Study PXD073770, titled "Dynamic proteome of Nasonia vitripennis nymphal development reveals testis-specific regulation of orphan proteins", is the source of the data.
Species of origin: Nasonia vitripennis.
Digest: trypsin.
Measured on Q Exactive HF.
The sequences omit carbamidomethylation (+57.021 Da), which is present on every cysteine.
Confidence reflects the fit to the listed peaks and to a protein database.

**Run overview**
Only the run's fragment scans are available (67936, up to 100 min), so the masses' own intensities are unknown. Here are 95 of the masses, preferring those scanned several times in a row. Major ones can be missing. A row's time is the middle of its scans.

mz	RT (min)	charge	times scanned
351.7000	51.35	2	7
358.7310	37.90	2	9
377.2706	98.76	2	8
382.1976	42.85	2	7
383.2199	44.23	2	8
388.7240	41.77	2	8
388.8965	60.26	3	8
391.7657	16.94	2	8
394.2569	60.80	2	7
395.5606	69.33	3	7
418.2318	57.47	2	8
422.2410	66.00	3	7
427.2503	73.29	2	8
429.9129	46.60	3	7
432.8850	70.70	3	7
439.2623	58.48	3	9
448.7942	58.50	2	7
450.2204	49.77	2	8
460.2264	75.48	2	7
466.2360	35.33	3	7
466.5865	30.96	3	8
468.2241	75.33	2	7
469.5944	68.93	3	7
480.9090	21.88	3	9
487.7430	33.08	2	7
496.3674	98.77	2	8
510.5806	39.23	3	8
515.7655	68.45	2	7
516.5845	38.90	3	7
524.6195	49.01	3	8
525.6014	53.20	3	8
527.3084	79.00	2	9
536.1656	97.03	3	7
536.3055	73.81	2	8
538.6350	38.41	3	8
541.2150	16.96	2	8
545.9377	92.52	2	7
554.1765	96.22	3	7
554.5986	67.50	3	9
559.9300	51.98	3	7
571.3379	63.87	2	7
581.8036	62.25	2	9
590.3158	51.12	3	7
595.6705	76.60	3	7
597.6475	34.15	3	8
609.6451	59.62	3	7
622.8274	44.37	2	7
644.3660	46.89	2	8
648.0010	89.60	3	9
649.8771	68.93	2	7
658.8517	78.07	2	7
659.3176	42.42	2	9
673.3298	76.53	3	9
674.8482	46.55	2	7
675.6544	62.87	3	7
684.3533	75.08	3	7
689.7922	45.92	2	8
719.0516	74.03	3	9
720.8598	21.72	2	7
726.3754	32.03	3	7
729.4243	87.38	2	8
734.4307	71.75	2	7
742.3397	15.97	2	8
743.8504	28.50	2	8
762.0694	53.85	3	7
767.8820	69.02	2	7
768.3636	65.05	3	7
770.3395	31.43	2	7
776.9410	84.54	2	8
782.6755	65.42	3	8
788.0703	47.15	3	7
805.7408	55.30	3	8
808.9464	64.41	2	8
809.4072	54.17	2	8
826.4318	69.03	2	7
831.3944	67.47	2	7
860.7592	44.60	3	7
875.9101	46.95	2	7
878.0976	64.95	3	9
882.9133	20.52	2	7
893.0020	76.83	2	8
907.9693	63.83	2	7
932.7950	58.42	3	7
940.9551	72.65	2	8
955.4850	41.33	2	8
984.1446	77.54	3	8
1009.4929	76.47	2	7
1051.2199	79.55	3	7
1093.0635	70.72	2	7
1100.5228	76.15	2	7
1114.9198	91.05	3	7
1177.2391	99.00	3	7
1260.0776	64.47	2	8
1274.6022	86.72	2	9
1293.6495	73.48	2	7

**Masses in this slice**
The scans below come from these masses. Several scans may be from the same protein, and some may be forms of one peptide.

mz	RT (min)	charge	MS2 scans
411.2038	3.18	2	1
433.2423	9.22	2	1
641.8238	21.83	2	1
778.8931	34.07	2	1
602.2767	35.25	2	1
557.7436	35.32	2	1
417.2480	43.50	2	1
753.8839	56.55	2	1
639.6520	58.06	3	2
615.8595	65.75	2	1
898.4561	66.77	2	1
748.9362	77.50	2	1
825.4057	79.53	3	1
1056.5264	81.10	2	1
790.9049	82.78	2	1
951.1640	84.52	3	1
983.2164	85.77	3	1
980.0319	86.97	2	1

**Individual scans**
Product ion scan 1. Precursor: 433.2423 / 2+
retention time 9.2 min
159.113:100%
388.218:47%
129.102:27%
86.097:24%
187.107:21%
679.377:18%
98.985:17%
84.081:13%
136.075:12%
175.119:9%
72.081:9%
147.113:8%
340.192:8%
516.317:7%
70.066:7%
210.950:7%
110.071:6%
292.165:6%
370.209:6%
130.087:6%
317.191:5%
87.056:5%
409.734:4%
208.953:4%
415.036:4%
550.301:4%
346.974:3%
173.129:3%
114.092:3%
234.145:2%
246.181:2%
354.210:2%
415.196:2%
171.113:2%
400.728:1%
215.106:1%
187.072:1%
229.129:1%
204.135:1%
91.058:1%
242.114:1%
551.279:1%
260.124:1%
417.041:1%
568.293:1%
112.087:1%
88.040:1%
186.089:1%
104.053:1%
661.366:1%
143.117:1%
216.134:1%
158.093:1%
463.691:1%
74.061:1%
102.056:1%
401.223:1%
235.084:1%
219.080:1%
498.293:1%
Assignments: 159.113 = a2, 388.218 = y4, 129.102 = y1-H2O, 187.107 = b2, 679.377 = y6, 84.081 = immonium K-NH3, 136.075 = immonium Y, 72.081 = immonium V, 147.113 = y1, 340.192 = y6^2, 516.317 = y5, 70.066 = immonium P, 292.165 = int. YK, 370.209 = y4-H2O, 130.087 = y1-NH3, 234.145 = y2, 242.114 = int. PGS, 661.366 = y6-H2O, 216.134 = y2-H2O
What it could be:
- SVYKPGSK - 99%

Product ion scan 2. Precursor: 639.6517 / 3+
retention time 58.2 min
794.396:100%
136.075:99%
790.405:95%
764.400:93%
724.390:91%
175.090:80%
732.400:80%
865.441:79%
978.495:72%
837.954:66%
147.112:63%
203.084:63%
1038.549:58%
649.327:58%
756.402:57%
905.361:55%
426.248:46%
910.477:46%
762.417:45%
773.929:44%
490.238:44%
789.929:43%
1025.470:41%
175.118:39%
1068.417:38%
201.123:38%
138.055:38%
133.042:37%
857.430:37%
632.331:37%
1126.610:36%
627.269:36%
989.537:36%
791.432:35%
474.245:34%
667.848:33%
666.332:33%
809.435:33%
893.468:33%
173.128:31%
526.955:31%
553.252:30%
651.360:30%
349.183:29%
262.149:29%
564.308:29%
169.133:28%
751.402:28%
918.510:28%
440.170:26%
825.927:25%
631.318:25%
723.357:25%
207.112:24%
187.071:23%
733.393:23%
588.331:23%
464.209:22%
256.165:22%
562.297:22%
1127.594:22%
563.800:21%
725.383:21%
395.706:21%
Assignments: 136.075 = immonium Y, 905.361 = y7, 175.118 = y1, 1068.417 = y8, 627.269 = y5, 349.183 = y3, 262.149 = y2, 564.308 = b10^2, 464.209 = y4, 1127.594 = b10
What it could be:
- QKPVPVSIYDYYDSSR - 90%

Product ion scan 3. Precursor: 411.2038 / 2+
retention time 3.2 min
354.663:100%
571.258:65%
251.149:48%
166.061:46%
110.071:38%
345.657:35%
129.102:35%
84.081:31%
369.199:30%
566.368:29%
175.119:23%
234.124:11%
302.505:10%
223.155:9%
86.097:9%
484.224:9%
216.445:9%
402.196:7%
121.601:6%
Assignments: 354.663 = y6^2, 571.258 = y5, 251.149 = b2, 110.071 = immonium H, 345.657 = y6-H2O^2, 369.199 = y3, 175.119 = y1, 223.155 = a2, 86.097 = immonium L/I, 484.224 = y4, 402.196 = parent-H2O^2
What it could be:
- IHSDGHR - 99%

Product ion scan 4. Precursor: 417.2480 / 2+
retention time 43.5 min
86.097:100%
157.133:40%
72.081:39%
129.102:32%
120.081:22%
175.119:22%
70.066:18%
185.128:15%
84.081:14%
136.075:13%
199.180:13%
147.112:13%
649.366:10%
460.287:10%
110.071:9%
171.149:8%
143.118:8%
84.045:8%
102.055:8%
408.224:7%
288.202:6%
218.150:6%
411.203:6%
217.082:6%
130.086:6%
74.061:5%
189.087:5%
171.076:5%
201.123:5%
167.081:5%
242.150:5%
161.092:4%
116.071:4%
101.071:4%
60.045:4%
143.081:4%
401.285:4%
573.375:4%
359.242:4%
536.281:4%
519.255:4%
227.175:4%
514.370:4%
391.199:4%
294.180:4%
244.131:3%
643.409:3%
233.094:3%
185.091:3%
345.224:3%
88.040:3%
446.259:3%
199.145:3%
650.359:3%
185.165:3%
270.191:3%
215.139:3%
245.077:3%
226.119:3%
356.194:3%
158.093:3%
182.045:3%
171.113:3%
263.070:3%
Assignments: 86.097 = immonium L/I, 157.133 = a2, 129.102 = y1-H2O, 120.081 = immonium F, 185.128 = b2, 84.081 = immonium K-NH3, 147.112 = y1, 649.366 = y5, 84.045 = immonium Q-NH3, 408.224 = y3, 130.086 = y1-NH3, 101.071 = immonium Q, 536.281 = y4, 519.255 = y4-NH3, 391.199 = y3-NH3, 294.180 = y2, 356.194 = int. LQN
What it could be:
- ALLQNFK - 85%

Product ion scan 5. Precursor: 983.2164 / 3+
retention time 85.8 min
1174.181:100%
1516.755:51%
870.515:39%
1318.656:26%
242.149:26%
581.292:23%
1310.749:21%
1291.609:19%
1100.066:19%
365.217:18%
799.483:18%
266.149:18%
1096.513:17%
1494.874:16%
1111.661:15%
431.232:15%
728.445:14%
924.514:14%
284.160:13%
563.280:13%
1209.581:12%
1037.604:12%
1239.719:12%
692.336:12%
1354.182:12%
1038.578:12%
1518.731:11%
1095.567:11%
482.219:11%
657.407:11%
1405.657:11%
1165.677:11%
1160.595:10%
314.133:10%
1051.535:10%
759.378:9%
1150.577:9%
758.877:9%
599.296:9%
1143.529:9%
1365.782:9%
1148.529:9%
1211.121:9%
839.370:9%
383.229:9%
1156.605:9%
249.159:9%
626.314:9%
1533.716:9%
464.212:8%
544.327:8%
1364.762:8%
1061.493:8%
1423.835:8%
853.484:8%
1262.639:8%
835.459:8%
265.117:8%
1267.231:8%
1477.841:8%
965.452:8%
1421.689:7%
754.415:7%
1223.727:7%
Assignments: 1174.181 = y24^2, 870.515 = y9, 242.149 = int. QI, 581.292 = b6-H2O, 1310.749 = y13, 799.483 = y8, 266.149 = int. PVS-H2O, 1494.874 = y15, 1111.661 = y11, 431.232 = y4, 728.445 = y7, 284.160 = int. PVS, 1239.719 = y12, 1038.578 = b21^2, 482.219 = b5-H2O, 657.407 = y6, 1165.677 = y24-NH3^2, 314.133 = b3, 599.296 = b6, 383.229 = int. PVSV, 544.327 = y5, 1423.835 = y14, 853.484 = y9-NH3, 1267.231 = y26^2, 1477.841 = y15-NH3, 1223.727 = y25^2
What it could be:
- SEPVSVPGVGTVDKVAIAQQIAAALIAQGR selected as M+2 - 99%

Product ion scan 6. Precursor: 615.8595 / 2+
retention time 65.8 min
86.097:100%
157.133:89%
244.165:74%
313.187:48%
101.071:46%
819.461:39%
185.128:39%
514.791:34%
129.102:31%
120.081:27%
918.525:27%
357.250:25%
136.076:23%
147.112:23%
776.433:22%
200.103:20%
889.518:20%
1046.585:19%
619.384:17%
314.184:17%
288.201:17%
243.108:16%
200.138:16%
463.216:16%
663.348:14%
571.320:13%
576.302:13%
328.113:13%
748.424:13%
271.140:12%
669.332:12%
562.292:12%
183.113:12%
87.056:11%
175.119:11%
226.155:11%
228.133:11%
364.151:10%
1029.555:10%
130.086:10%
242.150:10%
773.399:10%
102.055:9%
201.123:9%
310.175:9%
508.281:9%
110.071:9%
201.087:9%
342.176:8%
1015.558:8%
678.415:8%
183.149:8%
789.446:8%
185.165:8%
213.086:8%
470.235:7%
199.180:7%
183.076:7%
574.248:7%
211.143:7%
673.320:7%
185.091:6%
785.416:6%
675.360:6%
Assignments: 86.097 = immonium L/I, 157.133 = a2, 244.165 = y2, 313.187 = b3, 101.071 = immonium Q, 819.461 = y7, 185.128 = b2, 514.791 = y9-H2O^2, 129.102 = y1-H2O, 918.525 = y8, 357.250 = y3, 136.076 = immonium Y, 147.112 = y1, 1046.585 = y9, 619.384 = y5, 200.138 = int. QV-CO, 463.216 = int. VAEY, 748.424 = y6, 226.155 = y2-H2O, 228.133 = int. QV, 364.151 = int. AEY, 1029.555 = y9-NH3, 130.086 = y1-NH3, 242.150 = int. IQ, 102.055 = immonium E, 201.087 = int. AE, 183.149 = int. LP-CO, 183.076 = int. AE-H2O, 211.143 = int. LP
What it could be:
- AIQVAEYVLPK - 99%

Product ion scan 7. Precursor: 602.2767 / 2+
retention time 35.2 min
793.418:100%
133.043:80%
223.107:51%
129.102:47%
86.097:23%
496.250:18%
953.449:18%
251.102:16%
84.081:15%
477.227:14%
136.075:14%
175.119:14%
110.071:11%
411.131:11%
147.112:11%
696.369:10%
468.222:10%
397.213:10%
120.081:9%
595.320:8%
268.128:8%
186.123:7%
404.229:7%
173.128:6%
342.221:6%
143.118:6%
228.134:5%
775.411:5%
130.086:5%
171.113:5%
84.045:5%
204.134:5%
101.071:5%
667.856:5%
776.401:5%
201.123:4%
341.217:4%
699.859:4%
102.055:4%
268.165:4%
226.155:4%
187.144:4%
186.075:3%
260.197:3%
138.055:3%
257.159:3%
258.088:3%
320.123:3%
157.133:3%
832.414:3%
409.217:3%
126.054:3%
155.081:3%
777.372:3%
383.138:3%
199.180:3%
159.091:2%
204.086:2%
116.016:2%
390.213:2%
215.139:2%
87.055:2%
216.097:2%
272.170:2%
Assignments: 793.418 = y7, 133.043 = immonium C(cam), 223.107 = a2, 496.250 = y4, 953.449 = y8, 251.102 = b2, 477.227 = y8^2, 136.075 = immonium Y, 175.119 = y1, 411.131 = b3, 696.369 = y6, 468.222 = y8-H2O^2, 397.213 = y7^2, 595.320 = y5, 173.128 = int. TV-CO, 775.411 = y7-H2O, 201.123 = int. TV, 258.088 = int. CP, 409.217 = y3, 383.138 = a3
What it could be:
- SYCPTVSAYR - 99%

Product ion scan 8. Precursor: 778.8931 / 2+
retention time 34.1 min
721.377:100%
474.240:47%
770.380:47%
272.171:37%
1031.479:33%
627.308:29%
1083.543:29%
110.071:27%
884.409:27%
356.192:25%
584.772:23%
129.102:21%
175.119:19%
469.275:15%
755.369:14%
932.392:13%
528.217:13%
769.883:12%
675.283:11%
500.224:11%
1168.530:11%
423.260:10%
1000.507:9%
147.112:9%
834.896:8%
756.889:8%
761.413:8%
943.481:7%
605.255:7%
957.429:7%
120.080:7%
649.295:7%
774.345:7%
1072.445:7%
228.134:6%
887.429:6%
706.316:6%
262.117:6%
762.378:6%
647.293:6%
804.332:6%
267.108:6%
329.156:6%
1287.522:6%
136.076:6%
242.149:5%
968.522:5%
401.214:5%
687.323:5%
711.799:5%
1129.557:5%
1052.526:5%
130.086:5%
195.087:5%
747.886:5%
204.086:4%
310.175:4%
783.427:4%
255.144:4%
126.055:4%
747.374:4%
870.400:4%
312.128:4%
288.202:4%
Assignments: none
What it could be: no peptide assigned

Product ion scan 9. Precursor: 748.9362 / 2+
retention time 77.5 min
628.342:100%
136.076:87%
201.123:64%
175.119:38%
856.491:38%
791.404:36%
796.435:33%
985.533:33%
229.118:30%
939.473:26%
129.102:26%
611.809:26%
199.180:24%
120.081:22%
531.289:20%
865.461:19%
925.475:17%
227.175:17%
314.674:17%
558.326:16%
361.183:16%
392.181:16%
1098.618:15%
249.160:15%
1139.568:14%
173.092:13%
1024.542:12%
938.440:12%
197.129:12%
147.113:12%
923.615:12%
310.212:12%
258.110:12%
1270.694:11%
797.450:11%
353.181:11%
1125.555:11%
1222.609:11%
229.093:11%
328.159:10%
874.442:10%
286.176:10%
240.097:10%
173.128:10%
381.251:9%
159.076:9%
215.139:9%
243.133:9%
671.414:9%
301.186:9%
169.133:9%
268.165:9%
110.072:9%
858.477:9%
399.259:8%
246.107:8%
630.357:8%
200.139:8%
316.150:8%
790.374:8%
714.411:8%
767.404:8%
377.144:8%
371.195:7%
Assignments: 856.491 = y9, 985.533 = y10, 129.102 = y1-H2O, 199.180 = a2, 227.175 = b2, 558.326 = y6, 1098.618 = y11, 147.113 = y1, 310.212 = b3-H2O, 1270.694 = y13, 381.251 = b4-H2O, 671.414 = y7, 301.186 = y3, 399.259 = b4
What it could be:
- LLTALEGQLGSLGPK - 99%
Likely co-fragmented peptide: DLYANNVLSGGTTM(ox)YPGIADR [z=3] - 175.119 = y1, 229.118 = b2, 361.183 = y3, 392.181 = b3, 531.289 = y5, 628.342 = y6, 790.374 = b7, 791.404 = y7, 938.440 = y8

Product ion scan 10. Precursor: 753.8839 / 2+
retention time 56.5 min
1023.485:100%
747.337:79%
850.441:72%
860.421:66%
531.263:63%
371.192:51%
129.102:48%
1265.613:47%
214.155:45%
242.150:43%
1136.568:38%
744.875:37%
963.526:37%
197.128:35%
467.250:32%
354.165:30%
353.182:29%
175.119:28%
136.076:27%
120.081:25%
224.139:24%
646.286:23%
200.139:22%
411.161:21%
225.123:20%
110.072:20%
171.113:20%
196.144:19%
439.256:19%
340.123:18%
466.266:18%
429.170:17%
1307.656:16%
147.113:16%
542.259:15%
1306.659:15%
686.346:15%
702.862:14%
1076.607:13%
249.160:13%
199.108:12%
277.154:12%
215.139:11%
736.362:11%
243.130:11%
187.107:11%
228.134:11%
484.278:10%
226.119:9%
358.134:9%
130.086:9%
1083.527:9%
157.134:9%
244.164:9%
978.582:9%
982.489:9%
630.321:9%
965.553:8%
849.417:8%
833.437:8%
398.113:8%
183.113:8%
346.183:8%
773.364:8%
Assignments: 1023.485 = y9, 747.337 = y7, 860.421 = y8, 531.263 = y5, 371.192 = b3, 1265.613 = y11, 214.155 = a2, 242.150 = b2, 1136.568 = y10, 744.875 = parent-H2O^2, 197.128 = int. IT-H2O, 467.250 = b4-NH3, 354.165 = b3-NH3, 353.182 = b3-H2O, 175.119 = y1, 136.076 = immonium Y, 224.139 = b2-H2O, 646.286 = y6, 225.123 = b2-NH3, 466.266 = b4-H2O, 249.160 = int. IY-CO, 277.154 = int. IY, 215.139 = int. IT, 484.278 = b4, 346.183 = y3
What it could be:
- QLEIYITDGQGNR - 99%
Likely co-fragmented peptide: ENNAILPTGGSIYR [z=2] - 358.134 = b3, 429.170 = b4, 542.259 = b5, 850.441 = y8, 963.526 = y9, 1076.607 = y10

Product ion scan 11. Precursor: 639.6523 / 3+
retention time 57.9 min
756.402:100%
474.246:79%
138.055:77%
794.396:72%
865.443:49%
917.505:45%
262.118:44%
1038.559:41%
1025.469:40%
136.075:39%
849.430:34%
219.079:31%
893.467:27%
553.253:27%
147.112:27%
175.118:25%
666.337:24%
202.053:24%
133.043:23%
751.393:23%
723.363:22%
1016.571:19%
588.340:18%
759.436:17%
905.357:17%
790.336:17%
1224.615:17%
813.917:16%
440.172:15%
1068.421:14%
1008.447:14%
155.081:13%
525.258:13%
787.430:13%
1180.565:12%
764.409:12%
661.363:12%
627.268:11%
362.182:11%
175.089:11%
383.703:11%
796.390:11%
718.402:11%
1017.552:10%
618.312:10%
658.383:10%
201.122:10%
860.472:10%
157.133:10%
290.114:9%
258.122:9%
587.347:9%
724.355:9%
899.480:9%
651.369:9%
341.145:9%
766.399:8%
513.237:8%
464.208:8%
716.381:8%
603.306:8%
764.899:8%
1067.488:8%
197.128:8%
The same precursor as scan 2 and at about the same time. The peaks in common include that scan's y1, y4, y5, y7 and y8.
Assignments: 136.075 = immonium Y, 175.118 = y1, 905.357 = y7, 790.336 = y6, 1068.421 = y8, 627.268 = y5, 464.208 = y4
What it could be:
- QKPVPVSIYDYYDSSR - 90%
- AM(ox)ADPEVQSILRDPAMR selected as M+1 - 5%
Another sequence also explains some of the peaks.

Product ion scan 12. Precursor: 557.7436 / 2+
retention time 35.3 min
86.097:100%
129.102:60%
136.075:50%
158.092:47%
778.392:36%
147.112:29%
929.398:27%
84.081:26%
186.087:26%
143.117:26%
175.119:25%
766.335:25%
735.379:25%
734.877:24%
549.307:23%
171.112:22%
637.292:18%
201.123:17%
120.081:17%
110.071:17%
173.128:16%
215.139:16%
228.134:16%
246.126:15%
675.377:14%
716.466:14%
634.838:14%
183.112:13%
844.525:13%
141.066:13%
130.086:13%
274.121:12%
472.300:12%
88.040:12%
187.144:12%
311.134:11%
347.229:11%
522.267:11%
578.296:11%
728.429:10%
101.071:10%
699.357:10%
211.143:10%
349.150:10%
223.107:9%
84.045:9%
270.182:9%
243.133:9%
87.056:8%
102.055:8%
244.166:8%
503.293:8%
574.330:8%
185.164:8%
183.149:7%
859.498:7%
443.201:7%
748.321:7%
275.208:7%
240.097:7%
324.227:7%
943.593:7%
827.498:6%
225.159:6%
Assignments: 136.075 = immonium Y, 158.092 = a2, 929.398 = y7, 186.087 = b2, 175.119 = y1, 766.335 = y6, 637.292 = y5, 120.081 = immonium F, 88.040 = immonium D, 522.267 = y4, 349.150 = b3, 84.045 = immonium E-H2O, 87.056 = a1, 102.055 = immonium E, 748.321 = y6-H2O
What it could be:
- NAYEDEAFR - 99%
Likely co-fragmented peptide: GLVQLQSIKK [z=2] - 147.112 = y1, 171.112 = b2, 270.182 = b3, 275.208 = y2, 716.466 = y6, 844.525 = y7, 943.593 = y8

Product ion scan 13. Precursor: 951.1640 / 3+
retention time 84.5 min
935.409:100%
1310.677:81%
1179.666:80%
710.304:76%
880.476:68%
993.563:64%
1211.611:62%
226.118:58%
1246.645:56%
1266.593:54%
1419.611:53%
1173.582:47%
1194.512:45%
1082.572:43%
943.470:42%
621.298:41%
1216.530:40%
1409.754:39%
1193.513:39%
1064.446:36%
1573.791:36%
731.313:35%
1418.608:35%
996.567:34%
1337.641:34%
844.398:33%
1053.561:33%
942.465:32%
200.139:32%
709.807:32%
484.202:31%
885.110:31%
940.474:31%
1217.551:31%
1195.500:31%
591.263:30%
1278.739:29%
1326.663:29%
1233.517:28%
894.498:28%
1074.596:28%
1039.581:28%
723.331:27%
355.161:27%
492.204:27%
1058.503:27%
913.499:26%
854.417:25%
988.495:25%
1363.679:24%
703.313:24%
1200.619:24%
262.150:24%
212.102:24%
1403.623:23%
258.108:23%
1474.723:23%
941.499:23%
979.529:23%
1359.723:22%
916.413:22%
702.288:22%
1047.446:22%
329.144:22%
Assignments: 1179.666 = y10, 880.476 = y7, 993.563 = y8, 1053.561 = b10, 200.139 = b2, 940.474 = b9, 1278.739 = y11, 1326.663 = y23^2, 1200.619 = b11
What it could be:
- AKPNSAEELLFDEEVSVLFETVKEK - 90%

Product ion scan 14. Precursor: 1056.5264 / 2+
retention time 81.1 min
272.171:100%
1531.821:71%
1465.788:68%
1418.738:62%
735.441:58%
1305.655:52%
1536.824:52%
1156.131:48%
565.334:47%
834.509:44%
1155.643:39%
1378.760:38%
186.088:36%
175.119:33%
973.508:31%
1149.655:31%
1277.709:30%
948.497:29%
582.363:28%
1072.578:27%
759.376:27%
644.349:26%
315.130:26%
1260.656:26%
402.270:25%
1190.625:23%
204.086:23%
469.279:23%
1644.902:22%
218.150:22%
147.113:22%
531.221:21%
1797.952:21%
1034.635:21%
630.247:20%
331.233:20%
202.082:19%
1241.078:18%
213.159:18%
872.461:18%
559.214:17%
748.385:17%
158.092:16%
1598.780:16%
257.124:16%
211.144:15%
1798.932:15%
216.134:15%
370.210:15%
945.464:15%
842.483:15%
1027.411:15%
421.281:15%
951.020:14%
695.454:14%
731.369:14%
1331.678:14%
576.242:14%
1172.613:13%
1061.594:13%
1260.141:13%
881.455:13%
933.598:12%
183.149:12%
Assignments: 1465.788 = y14, 735.441 = y7, 1536.824 = y15, 565.334 = y5, 834.509 = y8, 1378.760 = y13, 186.088 = b2, 1149.655 = y11, 1277.709 = y12, 315.130 = b3, 402.270 = y4, 218.150 = y2, 147.113 = y1, 1797.952 = y18, 1034.635 = y10, 630.247 = b7-NH3, 331.233 = y3, 559.214 = b6-NH3, 158.092 = a2, 576.242 = b6
What it could be:
- NAEGGFASTQDTVVGLYALAK - 90%

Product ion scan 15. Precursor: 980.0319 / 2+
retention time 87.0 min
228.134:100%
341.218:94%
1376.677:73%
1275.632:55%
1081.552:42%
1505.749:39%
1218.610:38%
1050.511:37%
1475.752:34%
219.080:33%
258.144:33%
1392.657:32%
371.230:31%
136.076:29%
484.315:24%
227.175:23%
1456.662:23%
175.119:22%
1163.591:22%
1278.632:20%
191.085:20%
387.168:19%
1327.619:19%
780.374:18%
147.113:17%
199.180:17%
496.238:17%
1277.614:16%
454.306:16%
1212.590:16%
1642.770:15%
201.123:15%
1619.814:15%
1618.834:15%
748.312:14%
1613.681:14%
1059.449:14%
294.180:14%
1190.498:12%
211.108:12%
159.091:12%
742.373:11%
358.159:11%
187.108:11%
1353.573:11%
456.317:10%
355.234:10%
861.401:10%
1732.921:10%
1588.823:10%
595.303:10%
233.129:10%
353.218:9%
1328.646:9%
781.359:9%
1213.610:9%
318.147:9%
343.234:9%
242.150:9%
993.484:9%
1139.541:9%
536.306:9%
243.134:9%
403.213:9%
Assignments: 228.134 = b2, 341.218 = b3, 1505.749 = y13, 1050.511 = y9, 1392.657 = y12, 1163.591 = y10, 1278.632 = y11, 780.374 = y6, 147.113 = y1, 454.306 = b4, 1618.834 = y14, 294.180 = y2, 211.108 = b2-NH3, 358.159 = int. DEI, 355.234 = int. QLI, 993.484 = y8, 536.306 = y4
What it could be:
- VQLILNDLGNVEDEIFK - 90%

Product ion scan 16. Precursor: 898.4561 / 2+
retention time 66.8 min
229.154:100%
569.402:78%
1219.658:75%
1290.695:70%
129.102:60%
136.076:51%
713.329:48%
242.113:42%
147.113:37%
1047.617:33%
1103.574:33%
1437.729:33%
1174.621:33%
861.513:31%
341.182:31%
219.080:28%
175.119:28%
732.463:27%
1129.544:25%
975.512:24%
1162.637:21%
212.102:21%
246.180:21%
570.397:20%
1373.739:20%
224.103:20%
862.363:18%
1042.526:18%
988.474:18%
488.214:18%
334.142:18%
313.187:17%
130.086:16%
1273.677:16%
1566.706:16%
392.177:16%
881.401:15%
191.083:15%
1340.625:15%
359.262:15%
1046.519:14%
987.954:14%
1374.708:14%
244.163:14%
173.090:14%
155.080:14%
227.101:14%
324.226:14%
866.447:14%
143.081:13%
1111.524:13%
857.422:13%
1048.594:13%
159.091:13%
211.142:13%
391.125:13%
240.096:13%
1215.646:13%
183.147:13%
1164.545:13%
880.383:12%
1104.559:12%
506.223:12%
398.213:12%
Assignments: 229.154 = y2-NH3, 569.402 = y5, 1219.658 = y11, 1290.695 = y12, 129.102 = y1-H2O, 136.076 = immonium Y, 242.113 = b3-H2O, 147.113 = y1, 1047.617 = y9, 1437.729 = y13, 861.513 = y7, 341.182 = b4-H2O, 219.080 = int. M(ox)A, 732.463 = y6, 1162.637 = y10, 246.180 = y2, 1373.739 = y13-CH4SO, 488.214 = b5-H2O, 334.142 = int. SVM(ox), 130.086 = y1-NH3, 1273.677 = y12-NH3, 191.083 = int. M(ox)A-CO, 359.262 = y3, 173.090 = b2, 155.080 = b2-H2O, 324.226 = int. PLL, 211.142 = int. PL, 183.147 = int. PL-CO, 506.223 = b5
What it could be:
- ATSVM(ox)AGDSVEYPLLVK - 90%

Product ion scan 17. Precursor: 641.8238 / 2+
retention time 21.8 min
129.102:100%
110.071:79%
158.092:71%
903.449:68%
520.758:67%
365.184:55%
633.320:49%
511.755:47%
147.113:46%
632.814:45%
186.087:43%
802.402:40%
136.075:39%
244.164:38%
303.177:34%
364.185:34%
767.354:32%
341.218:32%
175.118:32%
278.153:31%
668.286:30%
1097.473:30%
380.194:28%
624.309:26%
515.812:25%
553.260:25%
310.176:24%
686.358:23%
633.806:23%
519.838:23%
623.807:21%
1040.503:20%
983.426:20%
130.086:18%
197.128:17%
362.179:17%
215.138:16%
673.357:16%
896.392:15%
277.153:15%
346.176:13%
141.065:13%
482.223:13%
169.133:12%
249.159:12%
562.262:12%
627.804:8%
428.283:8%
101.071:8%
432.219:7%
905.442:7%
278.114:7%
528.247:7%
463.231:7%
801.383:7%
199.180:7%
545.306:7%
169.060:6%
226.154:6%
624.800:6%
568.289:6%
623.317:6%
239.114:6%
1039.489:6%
Assignments: 110.071 = immonium H, 158.092 = y1-NH3, 903.449 = y7, 520.758 = y8^2, 633.320 = parent-H2O^2 isotope, 511.755 = y8-H2O^2, 632.814 = parent-H2O^2, 802.402 = y6, 303.177 = y2, 175.118 = y1, 380.194 = b3, 1040.503 = y8, 362.179 = b3-H2O, 215.138 = a2, 673.357 = y5, 482.223 = b8-NH3^2, 101.071 = immonium Q, 432.219 = y3, 463.231 = b4-H2O, 545.306 = y4, 568.289 = y9-H2O^2, 239.114 = int. HT
What it could be:
- ELHTEQLEQR - 99%
Likely co-fragmented peptide: NANSEVDAGDYK [z=2] - 147.113 = y1, 186.087 = b2, 310.176 = y2, 553.260 = y5, 668.286 = y6, 767.354 = y7, 896.392 = y8, 983.426 = y9, 1097.473 = y10

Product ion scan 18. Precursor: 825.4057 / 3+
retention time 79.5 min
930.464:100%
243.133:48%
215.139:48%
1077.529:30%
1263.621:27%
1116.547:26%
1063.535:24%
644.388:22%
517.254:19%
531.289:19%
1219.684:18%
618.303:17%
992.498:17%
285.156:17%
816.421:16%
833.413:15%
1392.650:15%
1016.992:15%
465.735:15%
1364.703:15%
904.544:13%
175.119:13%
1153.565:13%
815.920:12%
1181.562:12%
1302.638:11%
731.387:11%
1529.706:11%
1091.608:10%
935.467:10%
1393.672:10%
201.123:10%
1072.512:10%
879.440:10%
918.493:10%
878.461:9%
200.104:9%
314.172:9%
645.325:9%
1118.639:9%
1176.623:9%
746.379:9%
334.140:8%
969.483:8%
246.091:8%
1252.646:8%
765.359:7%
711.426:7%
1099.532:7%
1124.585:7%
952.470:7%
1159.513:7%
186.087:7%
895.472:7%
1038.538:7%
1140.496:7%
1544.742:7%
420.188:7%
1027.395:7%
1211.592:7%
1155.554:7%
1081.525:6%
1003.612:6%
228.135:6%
Assignments: 930.464 = y9, 243.133 = b2, 215.139 = a2, 1077.529 = y10, 1263.621 = y11, 1116.547 = y19^2, 531.289 = y5, 833.413 = y8, 1392.650 = y12, 1016.992 = y17^2, 465.735 = y9^2, 175.119 = y1, 1529.706 = y13, 935.467 = y16^2, 1072.512 = y18-NH3^2, 200.104 = int. AQ, 314.172 = b3, 645.325 = y6, 746.379 = y7, 765.359 = y13^2, 1544.742 = b12, 1211.592 = b10, 228.135 = int. LN
What it could be:
- IEAQYLNLHEWFPSTNPATSR - 99%

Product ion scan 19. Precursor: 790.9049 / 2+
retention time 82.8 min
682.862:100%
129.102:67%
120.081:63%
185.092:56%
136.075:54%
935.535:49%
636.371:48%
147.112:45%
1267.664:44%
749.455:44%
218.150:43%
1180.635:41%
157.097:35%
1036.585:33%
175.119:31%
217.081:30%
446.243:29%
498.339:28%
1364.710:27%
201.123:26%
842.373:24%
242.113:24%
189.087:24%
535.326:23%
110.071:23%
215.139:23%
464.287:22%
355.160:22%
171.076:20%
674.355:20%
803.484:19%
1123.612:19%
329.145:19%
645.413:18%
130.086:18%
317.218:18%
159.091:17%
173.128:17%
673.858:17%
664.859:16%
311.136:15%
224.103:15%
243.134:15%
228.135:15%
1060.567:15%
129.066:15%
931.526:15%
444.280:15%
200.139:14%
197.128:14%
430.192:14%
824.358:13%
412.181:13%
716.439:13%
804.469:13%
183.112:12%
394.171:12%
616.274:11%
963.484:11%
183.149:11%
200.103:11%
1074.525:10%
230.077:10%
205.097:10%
Assignments: 682.862 = y13^2, 129.102 = y1-H2O, 120.081 = immonium F, 185.092 = int. PS, 935.535 = y8, 636.371 = y6, 147.112 = y1, 1267.664 = y12, 749.455 = y7, 218.150 = y2, 1180.635 = y11, 157.097 = int. PS-CO, 1036.585 = y9, 217.081 = b2, 1364.710 = y13, 201.123 = y2-NH3, 242.113 = int. PSG, 189.087 = a2, 535.326 = y5, 215.139 = int. LT, 464.287 = y4, 674.355 = y13-NH3^2, 1123.612 = y10, 329.145 = int. PSGS, 130.086 = y1-NH3, 317.218 = y3, 159.091 = immonium W, 673.858 = y13-H2O^2, 224.103 = int. PSG-H2O, 200.139 = y2-H2O, 197.128 = int. LT-H2O, 430.192 = int. PSGST, 616.274 = int. PSGSTW
What it could be:
- TDPSGSTWLTAFVAK - 99%

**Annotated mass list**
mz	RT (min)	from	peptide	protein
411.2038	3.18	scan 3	IHSDGHR	Uncharacterized protein (A0A7M7H1W5)
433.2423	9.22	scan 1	SVYKPGSK	CD109 antigen (A0A7M7PZT5)
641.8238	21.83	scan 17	ELHTEQLEQR	Uncharacterized protein (A0A7M7QXF5)
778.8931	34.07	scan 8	unknown	-
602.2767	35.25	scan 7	SYCPTVSAYR	CD109 antigen (A0A7M7PZT5)
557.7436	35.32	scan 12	NAYEDEAFR	CD109 antigen (A0A7M7PZT5)
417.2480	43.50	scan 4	ALLQNFK	Uncharacterized protein (A0A7M7QXF5)
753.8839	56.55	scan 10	QLEIYITDGQGNR	CD109 antigen (A0A7M7PZT5)
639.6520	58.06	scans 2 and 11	QKPVPVSIYDYYDSSR	CD109 antigen (A0A7M7PZT5)
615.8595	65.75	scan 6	AIQVAEYVLPK	CD109 antigen (A0A7M7PZT5)
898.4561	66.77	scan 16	ATSVM(ox)AGDSVEYPLLVK	CD109 antigen (A0A7M7PZT5)
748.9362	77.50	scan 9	LLTALEGQLGSLGPK	Uncharacterized protein (A0A7M7QXF5)
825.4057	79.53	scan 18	IEAQYLNLHEWFPSTNPATSR	CD109 antigen (A0A7M7PZT5)
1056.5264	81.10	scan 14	NAEGGFASTQDTVVGLYALAK	CD109 antigen (A0A7M7PZT5)
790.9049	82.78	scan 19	TDPSGSTWLTAFVAK	CD109 antigen (A0A7M7PZT5)
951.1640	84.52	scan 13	AKPNSAEELLFDEEVSVLFETVKEK	Uncharacterized protein (A0A7M7QXF5)
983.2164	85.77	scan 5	SEPVSVPGVGTVDKVAIAQQIAAALIAQGR selected as M+2	Uncharacterized protein (A0A7M7QXF5)
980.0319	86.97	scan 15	VQLILNDLGNVEDEIFK	5'-3' exoribonuclease (A0A7M7QJ59)

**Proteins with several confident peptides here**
- Scans 1, 2, 6, 7, 10, 11, 12, 14, 16, 18 and 19: 10 peptides of CD109 antigen (A0A7M7PZT5). These scans cover residues 141-148, 167-179, 222-232, 432-452, 874-890, 1016-1030, 1138-1146, 1214-1234, 1396-1405 and 1412-1427 of its 1494 residues.
- Scans 4, 5, 9, 13 and 17: 5 peptides of Uncharacterized protein (A0A7M7QXF5). These scans cover residues 485-494, 738-752, 766-790, 866-895 and 986-992 of its 1336 residues.